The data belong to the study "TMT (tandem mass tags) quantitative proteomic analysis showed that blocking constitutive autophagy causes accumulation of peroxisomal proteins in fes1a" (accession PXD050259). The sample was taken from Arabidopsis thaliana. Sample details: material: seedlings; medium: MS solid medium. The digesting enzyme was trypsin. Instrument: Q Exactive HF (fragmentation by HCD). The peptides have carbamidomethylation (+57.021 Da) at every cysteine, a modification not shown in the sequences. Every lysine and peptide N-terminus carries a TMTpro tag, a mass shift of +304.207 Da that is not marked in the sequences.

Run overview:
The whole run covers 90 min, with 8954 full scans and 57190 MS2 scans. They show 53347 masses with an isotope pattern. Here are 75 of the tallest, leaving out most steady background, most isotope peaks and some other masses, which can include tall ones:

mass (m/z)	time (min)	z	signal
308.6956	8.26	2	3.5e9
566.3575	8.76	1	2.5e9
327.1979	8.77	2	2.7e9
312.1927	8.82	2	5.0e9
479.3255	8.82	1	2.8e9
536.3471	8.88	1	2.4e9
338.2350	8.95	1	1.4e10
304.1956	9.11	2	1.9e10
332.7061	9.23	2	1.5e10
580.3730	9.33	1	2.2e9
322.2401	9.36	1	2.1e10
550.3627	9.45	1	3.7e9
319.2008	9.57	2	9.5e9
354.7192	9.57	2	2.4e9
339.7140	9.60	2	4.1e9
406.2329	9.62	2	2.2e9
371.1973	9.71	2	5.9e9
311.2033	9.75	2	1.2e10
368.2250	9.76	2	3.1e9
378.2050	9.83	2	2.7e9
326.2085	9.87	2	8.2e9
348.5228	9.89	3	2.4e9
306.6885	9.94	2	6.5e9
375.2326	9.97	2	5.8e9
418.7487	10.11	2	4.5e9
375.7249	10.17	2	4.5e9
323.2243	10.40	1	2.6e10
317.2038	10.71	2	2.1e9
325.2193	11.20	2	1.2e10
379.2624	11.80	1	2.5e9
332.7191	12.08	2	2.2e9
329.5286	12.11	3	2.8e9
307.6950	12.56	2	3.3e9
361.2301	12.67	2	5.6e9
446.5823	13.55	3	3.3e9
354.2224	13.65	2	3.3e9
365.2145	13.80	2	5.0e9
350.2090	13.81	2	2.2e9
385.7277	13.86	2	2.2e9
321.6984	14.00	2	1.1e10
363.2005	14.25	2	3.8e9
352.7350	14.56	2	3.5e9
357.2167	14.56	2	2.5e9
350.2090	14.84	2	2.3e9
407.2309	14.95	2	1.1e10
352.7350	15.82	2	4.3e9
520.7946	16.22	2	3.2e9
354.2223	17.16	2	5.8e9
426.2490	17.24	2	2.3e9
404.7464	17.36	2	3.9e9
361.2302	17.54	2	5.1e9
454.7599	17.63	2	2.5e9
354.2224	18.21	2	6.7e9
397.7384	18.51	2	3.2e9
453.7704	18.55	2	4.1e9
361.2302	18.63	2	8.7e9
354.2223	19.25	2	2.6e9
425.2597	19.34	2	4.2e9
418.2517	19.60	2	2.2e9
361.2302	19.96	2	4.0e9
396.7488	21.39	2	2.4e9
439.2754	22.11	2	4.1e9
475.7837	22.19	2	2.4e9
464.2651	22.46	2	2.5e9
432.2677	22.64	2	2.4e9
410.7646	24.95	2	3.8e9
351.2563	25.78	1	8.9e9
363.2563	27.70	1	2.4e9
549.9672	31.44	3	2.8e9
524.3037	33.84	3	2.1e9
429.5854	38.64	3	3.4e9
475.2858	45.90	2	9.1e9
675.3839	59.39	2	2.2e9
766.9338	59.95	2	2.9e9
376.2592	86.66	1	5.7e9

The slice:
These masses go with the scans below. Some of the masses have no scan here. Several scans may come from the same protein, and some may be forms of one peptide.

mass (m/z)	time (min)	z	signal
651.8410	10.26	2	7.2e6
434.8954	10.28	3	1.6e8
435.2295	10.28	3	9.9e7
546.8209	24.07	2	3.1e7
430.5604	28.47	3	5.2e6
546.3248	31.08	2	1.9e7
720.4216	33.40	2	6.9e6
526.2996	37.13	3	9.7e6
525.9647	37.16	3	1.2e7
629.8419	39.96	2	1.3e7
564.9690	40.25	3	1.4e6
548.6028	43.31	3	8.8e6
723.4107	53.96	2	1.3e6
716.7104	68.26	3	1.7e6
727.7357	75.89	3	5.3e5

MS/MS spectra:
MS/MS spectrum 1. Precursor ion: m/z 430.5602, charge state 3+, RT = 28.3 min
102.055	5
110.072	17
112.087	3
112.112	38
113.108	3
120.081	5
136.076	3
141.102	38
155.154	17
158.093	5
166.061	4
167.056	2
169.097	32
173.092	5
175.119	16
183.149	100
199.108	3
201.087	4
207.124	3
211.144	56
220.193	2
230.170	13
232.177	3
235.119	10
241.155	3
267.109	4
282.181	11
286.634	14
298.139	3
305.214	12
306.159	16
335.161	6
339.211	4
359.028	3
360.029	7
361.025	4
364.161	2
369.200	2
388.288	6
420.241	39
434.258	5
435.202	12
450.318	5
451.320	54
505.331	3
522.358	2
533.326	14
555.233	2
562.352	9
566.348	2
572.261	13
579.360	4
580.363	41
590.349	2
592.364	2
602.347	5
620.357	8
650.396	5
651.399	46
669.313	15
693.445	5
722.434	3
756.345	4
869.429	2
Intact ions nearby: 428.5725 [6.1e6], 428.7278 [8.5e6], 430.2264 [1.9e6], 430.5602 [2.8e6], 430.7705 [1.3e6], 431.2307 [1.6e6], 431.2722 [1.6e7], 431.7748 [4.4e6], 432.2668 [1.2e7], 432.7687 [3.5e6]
Fragment assignments: 102.055 [E immonium] | 110.072 [H immonium] | 112.087 [R-NH3 immonium] | 158.093 [y_1-NH3] | 175.119 [y_1] | 286.634 [y_4 2+] | 305.214 [tag ion] | 306.159 [y_2] | 335.161 [y_5 2+] | 364.161 [int PHE] | 420.241 [b_1] | 435.202 [y_3] | 505.331 [a_2] | 533.326 [b_2] | 555.233 [y_4-NH3] | 572.261 [y_4] | 592.364 [a_3] | 602.347 [b_3-H2O] | 620.357 [b_3] | 669.313 [y_5] | 756.345 [y_6] | 869.429 [y_7]
Best candidate: DLSPHEMR picked at isotope +1 (prob. 99%)
Source protein: Calcium-transporting ATPase 4, plasma membrane-type (ACA4, O22218)

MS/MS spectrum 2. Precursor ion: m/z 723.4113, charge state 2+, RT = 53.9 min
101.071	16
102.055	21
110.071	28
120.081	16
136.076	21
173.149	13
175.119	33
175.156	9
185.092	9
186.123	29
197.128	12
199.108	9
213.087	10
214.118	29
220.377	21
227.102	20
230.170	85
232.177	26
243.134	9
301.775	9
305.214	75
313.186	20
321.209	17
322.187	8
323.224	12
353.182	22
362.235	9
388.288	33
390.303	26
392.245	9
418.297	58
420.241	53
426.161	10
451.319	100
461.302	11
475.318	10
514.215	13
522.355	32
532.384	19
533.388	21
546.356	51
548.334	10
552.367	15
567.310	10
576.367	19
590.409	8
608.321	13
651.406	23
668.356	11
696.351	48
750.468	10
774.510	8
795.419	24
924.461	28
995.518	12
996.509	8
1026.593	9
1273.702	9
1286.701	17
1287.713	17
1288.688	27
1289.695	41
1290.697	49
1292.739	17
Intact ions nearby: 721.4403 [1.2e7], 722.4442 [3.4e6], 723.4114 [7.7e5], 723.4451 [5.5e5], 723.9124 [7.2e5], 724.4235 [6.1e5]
Fragment assignments: 102.055 [E immonium] | 120.081 [F immonium] | 305.214 [tag ion] | 392.245 [a_1] | 420.241 [b_1] | 451.319 [y_1] | 522.355 [y_2] | 567.310 [b_2] | 668.356 [a_3] | 696.351 [b_3] | 750.468 [y_4] | 795.419 [b_4] | 924.461 [b_5]
Best candidate: DFEVEAK (prob. 99%)
Source protein: Calcium-transporting ATPase 4, plasma membrane-type (ACA4, O22218)

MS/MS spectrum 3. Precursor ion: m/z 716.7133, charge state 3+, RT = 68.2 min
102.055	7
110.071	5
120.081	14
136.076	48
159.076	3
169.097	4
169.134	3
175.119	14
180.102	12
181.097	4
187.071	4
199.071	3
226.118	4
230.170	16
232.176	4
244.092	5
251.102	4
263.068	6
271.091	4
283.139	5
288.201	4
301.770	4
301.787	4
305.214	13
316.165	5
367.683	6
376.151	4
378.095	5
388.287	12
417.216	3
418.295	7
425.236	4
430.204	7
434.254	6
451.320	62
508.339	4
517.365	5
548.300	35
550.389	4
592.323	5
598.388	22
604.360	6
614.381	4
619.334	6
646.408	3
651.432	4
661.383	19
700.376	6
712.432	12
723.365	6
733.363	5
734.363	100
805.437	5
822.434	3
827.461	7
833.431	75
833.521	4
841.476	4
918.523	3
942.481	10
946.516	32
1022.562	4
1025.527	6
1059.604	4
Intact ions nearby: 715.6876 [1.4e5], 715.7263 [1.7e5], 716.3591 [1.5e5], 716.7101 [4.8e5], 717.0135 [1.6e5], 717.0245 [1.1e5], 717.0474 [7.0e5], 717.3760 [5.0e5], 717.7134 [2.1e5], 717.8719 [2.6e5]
Fragment assignments: 102.055 [E immonium] | 120.081 [F immonium] | 159.076 [int AD-CO] | 187.071 [int AD] | 263.068 [int M[Oxidation]D] | 305.214 [tag ion] | 376.151 [int IM[Oxidation]D] | 378.095 [int M[Oxidation]DD] | 434.254 [b_1] | 451.320 [y_1] | 548.300 [b_2] | 598.388 [y_2] | 619.334 [b_3] | 712.432 [y_3] | 734.363 [b_4] | 805.437 [a_5] | 827.461 [y_4] | 833.431 [b_5] | 918.523 [a_6] | 942.481 [y_5] | 946.516 [b_6] | 1025.527 [y_6-CH4SO] | 1059.604 [b_7]
Best candidate: ENADVIIM[Oxidation]DDNFK (prob. 99%)
Source protein: Calcium-transporting ATPase 4, plasma membrane-type (ACA4, O22218)

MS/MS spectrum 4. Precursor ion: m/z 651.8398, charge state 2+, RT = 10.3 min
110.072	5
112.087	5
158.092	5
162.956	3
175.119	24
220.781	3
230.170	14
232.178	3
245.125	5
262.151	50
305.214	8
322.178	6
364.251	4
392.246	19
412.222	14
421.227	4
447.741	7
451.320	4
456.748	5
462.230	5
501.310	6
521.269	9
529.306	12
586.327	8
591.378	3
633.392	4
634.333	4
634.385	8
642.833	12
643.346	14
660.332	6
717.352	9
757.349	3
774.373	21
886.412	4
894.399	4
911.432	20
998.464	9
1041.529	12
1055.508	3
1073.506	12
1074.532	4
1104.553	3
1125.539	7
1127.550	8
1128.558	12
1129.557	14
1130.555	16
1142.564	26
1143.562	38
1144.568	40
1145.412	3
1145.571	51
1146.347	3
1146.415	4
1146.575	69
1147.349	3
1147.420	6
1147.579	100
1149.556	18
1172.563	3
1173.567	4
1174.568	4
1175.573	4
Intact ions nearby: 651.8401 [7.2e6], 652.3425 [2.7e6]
Fragment assignments: 110.072 [H immonium] | 112.087 [R-NH3 immonium] | 158.092 [y_1-NH3] | 175.119 [y_1] | 245.125 [y_2-NH3] | 262.151 [y_2] | 305.214 [tag ion] | 364.251 [a_1] | 392.246 [b_1] | 412.222 [b_6-H2O 2+] | 421.227 [b_6 2+] | 447.741 [b_7-H2O 2+] | 456.748 [b_7 2+] | 462.230 [y_4] | 501.310 [a_2] | 521.269 [b_8 2+] | 529.306 [b_2] | 586.327 [b_3] | 642.833 [precursor-H2O 2+] | 643.346 [b_4] | 660.332 [y_6] | 717.352 [y_7] | 757.349 [y_8-NH3] | 774.373 [y_8] | 894.399 [y_9-NH3] | 911.432 [y_9] | 1041.529 [b_8] | 1128.558 [b_9] | 1129.557 [b_9 M+1] | 1130.555 [b_9 M+2]
Best candidate: SHGGPTAESR (prob. 99%)
Source protein: Alpha/beta-Hydrolases superfamily protein (MAB16.20, F4K2Y3)

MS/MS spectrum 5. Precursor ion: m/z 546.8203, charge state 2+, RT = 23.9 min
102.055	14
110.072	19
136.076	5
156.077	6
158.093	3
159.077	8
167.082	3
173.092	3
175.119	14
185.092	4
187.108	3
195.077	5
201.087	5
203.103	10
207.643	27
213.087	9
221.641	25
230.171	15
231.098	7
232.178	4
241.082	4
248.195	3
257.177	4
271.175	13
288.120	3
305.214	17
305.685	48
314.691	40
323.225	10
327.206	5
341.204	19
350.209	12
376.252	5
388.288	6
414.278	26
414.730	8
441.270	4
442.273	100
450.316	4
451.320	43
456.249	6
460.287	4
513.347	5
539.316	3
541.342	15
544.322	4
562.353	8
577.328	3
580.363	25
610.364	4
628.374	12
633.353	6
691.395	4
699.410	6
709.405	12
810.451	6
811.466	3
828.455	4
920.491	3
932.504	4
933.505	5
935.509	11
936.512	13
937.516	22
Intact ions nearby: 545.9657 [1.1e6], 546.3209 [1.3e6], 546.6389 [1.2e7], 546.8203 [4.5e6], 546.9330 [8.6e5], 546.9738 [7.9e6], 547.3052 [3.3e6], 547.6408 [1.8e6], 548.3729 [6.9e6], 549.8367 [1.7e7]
Fragment assignments: 102.055 [E immonium] | 158.093 [y_1-NH3] | 175.119 [y_1] | 221.641 [y_4-H2O 2+] | 305.214 [tag ion] | 376.252 [b_1] | 442.273 [y_4-H2O] | 460.287 [y_4] | 633.353 [b_3]
Best candidate: AQEIATR (prob. 75%); or something else (prob. 25%)
Source protein: Probable inactive ATP-dependent zinc metalloprotease FTSHI 5, chloroplastic (FTSHI5, F4J3N2), if the peptide is right
Another precursor seems to contribute: HVSAETEEK, 3+, precursor 546.64. Ions: 451.320 [y_1] | 541.342 [b_2] | 580.363 [y_2] | 628.374 [b_3] | 699.410 [b_4] | 709.405 [y_3] | 810.451 [y_4] | 828.455 [b_5]

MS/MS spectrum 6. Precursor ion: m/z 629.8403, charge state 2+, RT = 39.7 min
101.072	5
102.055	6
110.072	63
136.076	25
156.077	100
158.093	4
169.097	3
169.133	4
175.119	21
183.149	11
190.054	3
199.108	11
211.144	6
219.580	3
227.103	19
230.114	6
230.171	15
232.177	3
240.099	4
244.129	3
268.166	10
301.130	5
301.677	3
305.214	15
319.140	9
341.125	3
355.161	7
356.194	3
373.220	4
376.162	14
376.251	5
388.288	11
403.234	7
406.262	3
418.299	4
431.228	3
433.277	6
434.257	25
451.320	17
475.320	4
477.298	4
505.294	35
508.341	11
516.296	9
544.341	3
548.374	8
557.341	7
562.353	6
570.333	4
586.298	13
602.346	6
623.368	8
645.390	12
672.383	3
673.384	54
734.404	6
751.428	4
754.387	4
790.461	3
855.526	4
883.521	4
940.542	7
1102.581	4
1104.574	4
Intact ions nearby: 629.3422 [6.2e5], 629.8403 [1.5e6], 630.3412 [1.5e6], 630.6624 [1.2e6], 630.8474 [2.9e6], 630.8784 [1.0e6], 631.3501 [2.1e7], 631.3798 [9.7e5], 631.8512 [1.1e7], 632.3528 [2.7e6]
Fragment assignments: 102.055 [E immonium] | 110.072 [H immonium] | 136.076 [Y immonium] | 156.077 [y_1] | 169.097 [int AP] | 183.149 [int PI-CO] | 211.144 [int PI] | 268.166 [int PIG] | 301.130 [y_2-H2O] | 305.214 [tag ion] | 319.140 [y_2] | 376.162 [y_3] | 406.262 [a_1] | 431.228 [int PIGY] | 434.257 [b_1] | 477.298 [a_2] | 505.294 [b_2] | 586.298 [y_5] | 602.346 [b_3] | 645.390 [a_4] | 673.384 [b_4] | 754.387 [y_7] | 855.526 [a_6] | 883.521 [b_6] | 940.542 [b_7]
Best candidate: EAPAPIGYH (prob. 99%)
Source protein: Ubiquinol oxidase 1a, mitochondrial (AOX1A, Q39219) (or a close relative)

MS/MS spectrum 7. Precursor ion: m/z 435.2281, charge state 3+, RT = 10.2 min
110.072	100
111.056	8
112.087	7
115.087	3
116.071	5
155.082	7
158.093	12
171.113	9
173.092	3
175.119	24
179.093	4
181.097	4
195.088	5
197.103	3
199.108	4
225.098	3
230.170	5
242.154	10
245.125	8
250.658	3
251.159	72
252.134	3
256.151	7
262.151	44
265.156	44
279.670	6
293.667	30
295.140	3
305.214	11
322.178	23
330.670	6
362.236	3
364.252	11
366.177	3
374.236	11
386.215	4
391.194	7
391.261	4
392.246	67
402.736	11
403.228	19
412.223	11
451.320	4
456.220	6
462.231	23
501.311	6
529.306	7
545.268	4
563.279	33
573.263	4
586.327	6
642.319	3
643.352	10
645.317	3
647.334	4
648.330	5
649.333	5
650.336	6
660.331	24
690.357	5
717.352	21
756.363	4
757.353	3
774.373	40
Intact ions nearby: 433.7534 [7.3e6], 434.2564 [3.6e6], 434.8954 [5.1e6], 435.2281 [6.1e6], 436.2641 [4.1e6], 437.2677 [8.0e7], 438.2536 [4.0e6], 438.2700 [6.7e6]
Fragment assignments: 110.072 [H immonium] | 112.087 [R-NH3 immonium] | 155.082 [int GP] | 158.093 [y_1-NH3] | 171.113 [int PT-CO] | 173.092 [int TA] | 175.119 [y_1] | 181.097 [int PT-H2O] | 195.088 [int HG] | 199.108 [int PT] | 245.125 [y_2-NH3] | 256.151 [b_2-H2O 2+] | 262.151 [y_2] | 265.156 [b_2 2+] | 293.667 [b_3 2+] | 305.214 [tag ion] | 322.178 [b_4 2+] | 330.670 [y_6 2+] | 364.252 [a_1] | 391.194 [y_3] | 392.246 [b_1] | 412.223 [b_6-H2O 2+] | 456.220 [y_9 2+] | 462.231 [y_4] | 501.311 [a_2] | 529.306 [b_2] | 545.268 [y_5-H2O] | 563.279 [y_5] | 586.327 [b_3] | 642.319 [y_6-H2O] | 643.352 [b_4] | 660.331 [y_6] | 717.352 [y_7] | 756.363 [y_8-H2O] | 757.353 [y_8-NH3] | 774.373 [y_8]
Best candidate: SHGGPTAESR picked at isotope +1 (prob. 99%)
Source protein: Alpha/beta-Hydrolases superfamily protein (MAB16.20, F4K2Y3)

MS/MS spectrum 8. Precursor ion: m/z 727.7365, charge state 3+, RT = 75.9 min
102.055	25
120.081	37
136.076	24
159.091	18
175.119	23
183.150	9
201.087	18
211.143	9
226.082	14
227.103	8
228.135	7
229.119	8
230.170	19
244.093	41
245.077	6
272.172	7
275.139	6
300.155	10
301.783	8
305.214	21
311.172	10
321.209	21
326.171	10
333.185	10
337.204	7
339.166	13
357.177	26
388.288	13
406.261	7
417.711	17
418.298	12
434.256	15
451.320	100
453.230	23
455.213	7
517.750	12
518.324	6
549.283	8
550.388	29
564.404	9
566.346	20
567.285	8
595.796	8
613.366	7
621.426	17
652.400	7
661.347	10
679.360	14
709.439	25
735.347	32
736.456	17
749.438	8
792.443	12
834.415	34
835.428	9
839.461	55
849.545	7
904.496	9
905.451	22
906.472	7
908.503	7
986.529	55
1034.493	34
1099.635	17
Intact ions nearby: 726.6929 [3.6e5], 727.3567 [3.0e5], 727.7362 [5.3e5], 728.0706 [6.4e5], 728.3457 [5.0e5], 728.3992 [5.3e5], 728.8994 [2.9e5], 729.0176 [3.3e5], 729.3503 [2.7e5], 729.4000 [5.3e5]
Fragment assignments: 102.055 [E immonium] | 228.135 [int VGA] | 300.155 [int EVA] | 305.214 [tag ion] | 357.177 [int GEVA] | 406.261 [a_1] | 434.256 [b_1] | 451.320 [y_1] | 549.283 [b_2] | 550.388 [y_2] | 621.426 [y_3] | 735.347 [b_4] | 736.456 [y_4] | 834.415 [b_5] | 905.451 [b_6] | 1034.493 [b_7]
Best candidate: EN[Deamidated]GEVAEVGAALDAVK (prob. 99%)
Source protein: Probable inactive ATP-dependent zinc metalloprotease FTSHI 5, chloroplastic (FTSHI5, F4J3N2)

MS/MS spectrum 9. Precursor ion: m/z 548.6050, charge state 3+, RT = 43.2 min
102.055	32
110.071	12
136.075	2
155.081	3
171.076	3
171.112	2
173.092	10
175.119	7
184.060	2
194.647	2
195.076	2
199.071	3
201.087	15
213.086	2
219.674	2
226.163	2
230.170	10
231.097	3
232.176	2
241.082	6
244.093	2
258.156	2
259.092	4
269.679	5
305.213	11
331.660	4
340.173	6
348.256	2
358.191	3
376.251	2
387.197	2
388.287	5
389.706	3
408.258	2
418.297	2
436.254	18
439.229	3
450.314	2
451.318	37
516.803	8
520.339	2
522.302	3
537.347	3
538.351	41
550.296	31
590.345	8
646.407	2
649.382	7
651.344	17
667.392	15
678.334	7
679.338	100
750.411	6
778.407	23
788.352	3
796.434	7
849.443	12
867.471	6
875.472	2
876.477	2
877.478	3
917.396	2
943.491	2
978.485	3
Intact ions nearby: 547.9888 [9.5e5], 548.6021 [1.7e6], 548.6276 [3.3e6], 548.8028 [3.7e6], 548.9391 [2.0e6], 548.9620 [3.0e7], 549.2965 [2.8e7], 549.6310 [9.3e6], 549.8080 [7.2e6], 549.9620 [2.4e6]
Fragment assignments: 102.055 [E immonium] | 110.071 [H immonium] | 136.075 [Y immonium] | 175.119 [y_1] | 258.156 [y_2-H2O] | 305.213 [tag ion] | 348.256 [a_1] | 376.251 [b_1] | 439.229 [y_3] | 590.345 [b_3] | 788.352 [y_6] | 917.396 [y_7]
Best candidate: AVDHEFSDYTR (prob. 90%)
Source protein: Probable inactive ATP-dependent zinc metalloprotease FTSHI 5, chloroplastic (FTSHI5, F4J3N2)
Another precursor seems to contribute: MNEVAEESK, 3+, precursor 548.96. Ions: 451.318 [y_1] | 538.351 [y_2] | 550.296 [b_2] | 667.392 [y_3] | 679.338 [b_3] | 778.407 [b_4] | 796.434 [y_4] | 849.443 [b_5] | 867.471 [y_5] | 978.485 [b_6]

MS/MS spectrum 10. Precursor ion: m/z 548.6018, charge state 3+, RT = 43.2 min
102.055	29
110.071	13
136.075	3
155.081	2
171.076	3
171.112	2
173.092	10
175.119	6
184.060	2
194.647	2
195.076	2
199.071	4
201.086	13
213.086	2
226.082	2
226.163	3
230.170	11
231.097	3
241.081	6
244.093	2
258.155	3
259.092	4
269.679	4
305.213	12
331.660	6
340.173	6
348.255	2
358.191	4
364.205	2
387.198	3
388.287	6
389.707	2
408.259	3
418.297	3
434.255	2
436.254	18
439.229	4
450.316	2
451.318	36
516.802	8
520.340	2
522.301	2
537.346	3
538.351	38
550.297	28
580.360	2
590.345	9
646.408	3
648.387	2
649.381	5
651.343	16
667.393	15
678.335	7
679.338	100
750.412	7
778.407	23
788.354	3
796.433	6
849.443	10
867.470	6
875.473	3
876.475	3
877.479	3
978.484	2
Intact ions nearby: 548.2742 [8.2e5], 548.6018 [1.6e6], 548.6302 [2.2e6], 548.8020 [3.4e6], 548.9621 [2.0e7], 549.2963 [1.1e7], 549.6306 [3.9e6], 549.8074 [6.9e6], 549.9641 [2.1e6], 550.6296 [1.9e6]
Same precursor as scan 9 and at about the same time. Shared peaks include that scan's b_3, y_1, y_3 and y_6.
Fragment assignments: 102.055 [E immonium] | 110.071 [H immonium] | 136.075 [Y immonium] | 175.119 [y_1] | 258.155 [y_2-H2O] | 305.213 [tag ion] | 348.255 [a_1] | 364.205 [b_4 2+] | 439.229 [y_3] | 590.345 [b_3] | 788.354 [y_6]
Best candidate: AVDHEFSDYTR (prob. 90%)
Source protein: Probable inactive ATP-dependent zinc metalloprotease FTSHI 5, chloroplastic (FTSHI5, F4J3N2)
Another precursor seems to contribute: MNEVAEESK, 3+, precursor 548.96. Ions: 451.318 [y_1] | 538.351 [y_2] | 550.297 [b_2] | 667.393 [y_3] | 679.338 [b_3] | 778.407 [b_4] | 796.433 [y_4] | 849.443 [b_5] | 867.470 [y_5] | 978.484 [b_6]

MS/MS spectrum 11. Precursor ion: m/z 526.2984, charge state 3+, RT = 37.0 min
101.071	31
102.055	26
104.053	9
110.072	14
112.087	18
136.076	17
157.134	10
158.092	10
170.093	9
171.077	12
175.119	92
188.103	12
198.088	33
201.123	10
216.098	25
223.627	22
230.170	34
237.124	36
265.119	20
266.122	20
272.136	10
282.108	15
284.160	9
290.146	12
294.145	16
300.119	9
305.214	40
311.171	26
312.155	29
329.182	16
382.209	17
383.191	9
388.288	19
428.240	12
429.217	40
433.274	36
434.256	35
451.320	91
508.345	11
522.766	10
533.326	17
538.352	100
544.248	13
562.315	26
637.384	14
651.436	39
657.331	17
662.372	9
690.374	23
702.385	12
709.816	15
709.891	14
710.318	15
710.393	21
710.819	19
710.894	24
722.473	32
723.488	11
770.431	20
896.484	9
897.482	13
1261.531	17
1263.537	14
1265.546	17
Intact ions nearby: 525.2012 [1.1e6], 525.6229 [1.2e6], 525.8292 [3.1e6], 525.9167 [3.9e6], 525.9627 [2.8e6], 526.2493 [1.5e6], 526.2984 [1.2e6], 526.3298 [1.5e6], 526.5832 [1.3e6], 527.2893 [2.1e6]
Fragment assignments: 101.071 [Q immonium] | 102.055 [E immonium] | 112.087 [R-NH3 immonium] | 158.092 [y_1-NH3] | 175.119 [y_1] | 223.627 [y_3 2+] | 272.136 [y_2-H2O] | 290.146 [y_2] | 305.214 [tag ion] | 428.240 [y_3-H2O] | 429.217 [y_3-NH3] | 433.274 [b_1] | 544.248 [y_4-NH3] | 562.315 [b_2] | 657.331 [y_5-NH3] | 690.374 [b_3]
Best candidate: QEQVLLDRDR picked at isotope +1 (prob. 99%)
Source protein: Probable inactive ATP-dependent zinc metalloprotease FTSHI 5, chloroplastic (FTSHI5, F4J3N2)

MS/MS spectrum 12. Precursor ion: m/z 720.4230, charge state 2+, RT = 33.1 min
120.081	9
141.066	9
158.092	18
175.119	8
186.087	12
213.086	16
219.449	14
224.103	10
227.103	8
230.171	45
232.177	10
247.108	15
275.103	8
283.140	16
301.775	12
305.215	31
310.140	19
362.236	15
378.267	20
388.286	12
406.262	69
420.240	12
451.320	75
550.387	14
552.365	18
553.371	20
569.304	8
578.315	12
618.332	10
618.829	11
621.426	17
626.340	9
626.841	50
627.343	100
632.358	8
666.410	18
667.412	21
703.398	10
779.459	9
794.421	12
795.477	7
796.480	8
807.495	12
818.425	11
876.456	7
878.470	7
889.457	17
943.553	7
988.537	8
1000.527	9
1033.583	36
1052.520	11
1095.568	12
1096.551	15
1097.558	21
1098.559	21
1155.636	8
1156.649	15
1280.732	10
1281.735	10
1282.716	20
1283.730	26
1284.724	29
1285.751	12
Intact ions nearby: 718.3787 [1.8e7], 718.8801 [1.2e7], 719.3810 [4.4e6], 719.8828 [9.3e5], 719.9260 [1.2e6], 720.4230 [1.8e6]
Fragment assignments: 305.215 [tag ion] | 378.267 [a_1] | 406.262 [b_1] | 451.320 [y_1] | 550.387 [y_2] | 621.426 [y_3] | 632.358 [b_3] | 807.495 [y_5] | 818.425 [b_5] | 889.457 [b_6] | 988.537 [b_7] | 1033.583 [y_7]
Best candidate: TPEGEAVK picked at isotope +1 (prob. 98%)
Source protein: Probable inactive ATP-dependent zinc metalloprotease FTSHI 5, chloroplastic (FTSHI5, F4J3N2)

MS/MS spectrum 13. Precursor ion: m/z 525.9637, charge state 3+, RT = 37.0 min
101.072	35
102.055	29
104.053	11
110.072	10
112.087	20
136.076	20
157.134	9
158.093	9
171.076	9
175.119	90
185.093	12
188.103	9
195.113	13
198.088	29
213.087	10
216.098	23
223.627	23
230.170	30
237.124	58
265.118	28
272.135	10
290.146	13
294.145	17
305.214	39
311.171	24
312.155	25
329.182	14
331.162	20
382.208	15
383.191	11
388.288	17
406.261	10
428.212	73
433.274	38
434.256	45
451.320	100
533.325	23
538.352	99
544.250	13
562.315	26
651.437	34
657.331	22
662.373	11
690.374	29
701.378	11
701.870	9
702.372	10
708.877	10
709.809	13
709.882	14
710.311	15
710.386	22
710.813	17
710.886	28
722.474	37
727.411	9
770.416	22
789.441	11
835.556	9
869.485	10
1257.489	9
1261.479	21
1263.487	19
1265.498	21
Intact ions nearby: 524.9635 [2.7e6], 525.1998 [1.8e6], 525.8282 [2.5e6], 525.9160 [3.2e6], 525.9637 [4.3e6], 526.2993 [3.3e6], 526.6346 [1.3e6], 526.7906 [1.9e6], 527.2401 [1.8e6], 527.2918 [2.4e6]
Fragment assignments: 101.072 [Q immonium] | 102.055 [E immonium] | 112.087 [R-NH3 immonium] | 158.093 [y_1-NH3] | 175.119 [y_1] | 223.627 [y_3 2+] | 272.135 [y_2-H2O] | 290.146 [y_2] | 305.214 [tag ion] | 433.274 [b_1] | 544.250 [y_4-NH3] | 562.315 [b_2] | 657.331 [y_5-NH3] | 662.373 [a_3] | 690.374 [b_3] | 770.416 [y_6-NH3] | 789.441 [b_4] | 869.485 [y_7-NH3]
Best candidate: QEQVLLDRDR (prob. 99%)
Source protein: Probable inactive ATP-dependent zinc metalloprotease FTSHI 5, chloroplastic (FTSHI5, F4J3N2)

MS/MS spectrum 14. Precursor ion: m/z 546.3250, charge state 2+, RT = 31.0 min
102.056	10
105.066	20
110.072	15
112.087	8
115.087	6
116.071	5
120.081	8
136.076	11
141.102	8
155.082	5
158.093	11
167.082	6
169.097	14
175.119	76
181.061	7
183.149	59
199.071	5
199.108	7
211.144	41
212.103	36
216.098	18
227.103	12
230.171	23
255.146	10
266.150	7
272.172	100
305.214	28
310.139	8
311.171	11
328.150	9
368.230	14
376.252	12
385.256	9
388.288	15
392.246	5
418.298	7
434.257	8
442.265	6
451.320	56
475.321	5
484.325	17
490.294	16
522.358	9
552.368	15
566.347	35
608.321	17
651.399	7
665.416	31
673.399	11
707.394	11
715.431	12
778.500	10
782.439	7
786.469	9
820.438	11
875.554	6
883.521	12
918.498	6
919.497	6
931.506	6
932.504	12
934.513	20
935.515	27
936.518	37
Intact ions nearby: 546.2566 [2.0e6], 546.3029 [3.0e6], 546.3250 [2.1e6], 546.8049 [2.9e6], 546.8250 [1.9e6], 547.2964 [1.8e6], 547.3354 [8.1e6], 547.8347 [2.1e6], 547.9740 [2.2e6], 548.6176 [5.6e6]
Fragment assignments: 102.056 [E immonium] | 112.087 [R-NH3 immonium] | 158.093 [y_1-NH3] | 175.119 [y_1] | 305.214 [tag ion] | 368.230 [y_3-NH3] | 385.256 [y_3] | 392.246 [b_1] | 484.325 [y_4] | 608.321 [b_3] | 707.394 [b_4]
Best candidate: SSEVPIR (prob. 90%)
Source protein: Calcium-transporting ATPase 4, plasma membrane-type (ACA4, O22218)

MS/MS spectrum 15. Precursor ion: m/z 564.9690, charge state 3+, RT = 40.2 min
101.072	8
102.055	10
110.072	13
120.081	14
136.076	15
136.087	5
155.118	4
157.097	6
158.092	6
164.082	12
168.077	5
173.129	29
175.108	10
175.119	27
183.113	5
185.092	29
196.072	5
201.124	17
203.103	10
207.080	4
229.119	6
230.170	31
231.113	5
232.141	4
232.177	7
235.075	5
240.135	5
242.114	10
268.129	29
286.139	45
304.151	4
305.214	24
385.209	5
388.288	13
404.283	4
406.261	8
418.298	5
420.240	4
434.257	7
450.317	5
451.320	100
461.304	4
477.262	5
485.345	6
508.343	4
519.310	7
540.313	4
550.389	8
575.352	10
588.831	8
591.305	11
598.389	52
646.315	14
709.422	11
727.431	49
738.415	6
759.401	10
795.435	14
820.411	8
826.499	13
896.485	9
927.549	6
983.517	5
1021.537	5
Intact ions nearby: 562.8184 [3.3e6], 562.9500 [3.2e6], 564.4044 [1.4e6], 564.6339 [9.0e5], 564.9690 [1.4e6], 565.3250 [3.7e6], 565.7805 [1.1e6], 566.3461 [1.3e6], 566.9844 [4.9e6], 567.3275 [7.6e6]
Fragment assignments: 101.072 [Q immonium] | 102.055 [E immonium] | 158.092 [y_1-NH3] | 175.119 [y_1] | 305.214 [tag ion] | 420.240 [b_1] | 477.262 [b_2] | 591.305 [b_3] | 646.315 [y_6] | 759.401 [y_7] | 820.411 [b_5] | 983.517 [y_9-NH3]
Best candidate: DGNTQILGSPTER picked at isotope +1 (prob. 90%)
Source protein: Calcium-transporting ATPase 4, plasma membrane-type (ACA4, O22218)

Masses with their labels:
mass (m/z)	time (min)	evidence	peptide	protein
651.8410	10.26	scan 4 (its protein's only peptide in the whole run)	SHGGPTAESR	MAB16.20 (rests on one peptide)
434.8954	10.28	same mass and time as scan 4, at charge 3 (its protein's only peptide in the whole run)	SHGGPTAESR	MAB16.20 (rests on one peptide)
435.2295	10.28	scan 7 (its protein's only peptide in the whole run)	SHGGPTAESR picked at isotope +1	MAB16.20 (rests on one peptide)
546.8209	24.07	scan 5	AQEIATR (uncertain)	FTSHI5, if the peptide is right
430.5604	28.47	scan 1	DLSPHEMR picked at isotope +1	ACA4
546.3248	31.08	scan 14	SSEVPIR	ACA4
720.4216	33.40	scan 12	TPEGEAVK picked at isotope +1	FTSHI5
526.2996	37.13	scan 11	QEQVLLDRDR picked at isotope +1	FTSHI5
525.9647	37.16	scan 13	QEQVLLDRDR	FTSHI5
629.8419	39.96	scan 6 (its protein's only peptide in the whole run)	EAPAPIGYH	AOX1A (or a close relative) (rests on one peptide)
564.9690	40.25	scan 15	DGNTQILGSPTER picked at isotope +1	ACA4
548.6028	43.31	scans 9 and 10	AVDHEFSDYTR	FTSHI5
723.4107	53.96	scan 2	DFEVEAK	ACA4
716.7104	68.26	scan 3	ENADVIIM[Oxidation]DDNFK	ACA4
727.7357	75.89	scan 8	EN[Deamidated]GEVAEVGAALDAVK	FTSHI5

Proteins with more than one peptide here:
- Scans 1, 2, 3, 14 and 15: 5 peptides of Calcium-transporting ATPase 4, plasma membrane-type (ACA4, O22218). These scans cover residues 7-13, 135-141, 512-524, 706-713 and 776-788 of its 1030 residues.
- Scans 8, 9, 10, 11, 12 and 13: 4 peptides of Probable inactive ATP-dependent zinc metalloprotease FTSHI 5, chloroplastic (FTSHI5, F4J3N2). These scans cover residues 162-172, 191-206, 422-429 and 489-498 of its 1320 residues. Scan 5 may belong here too.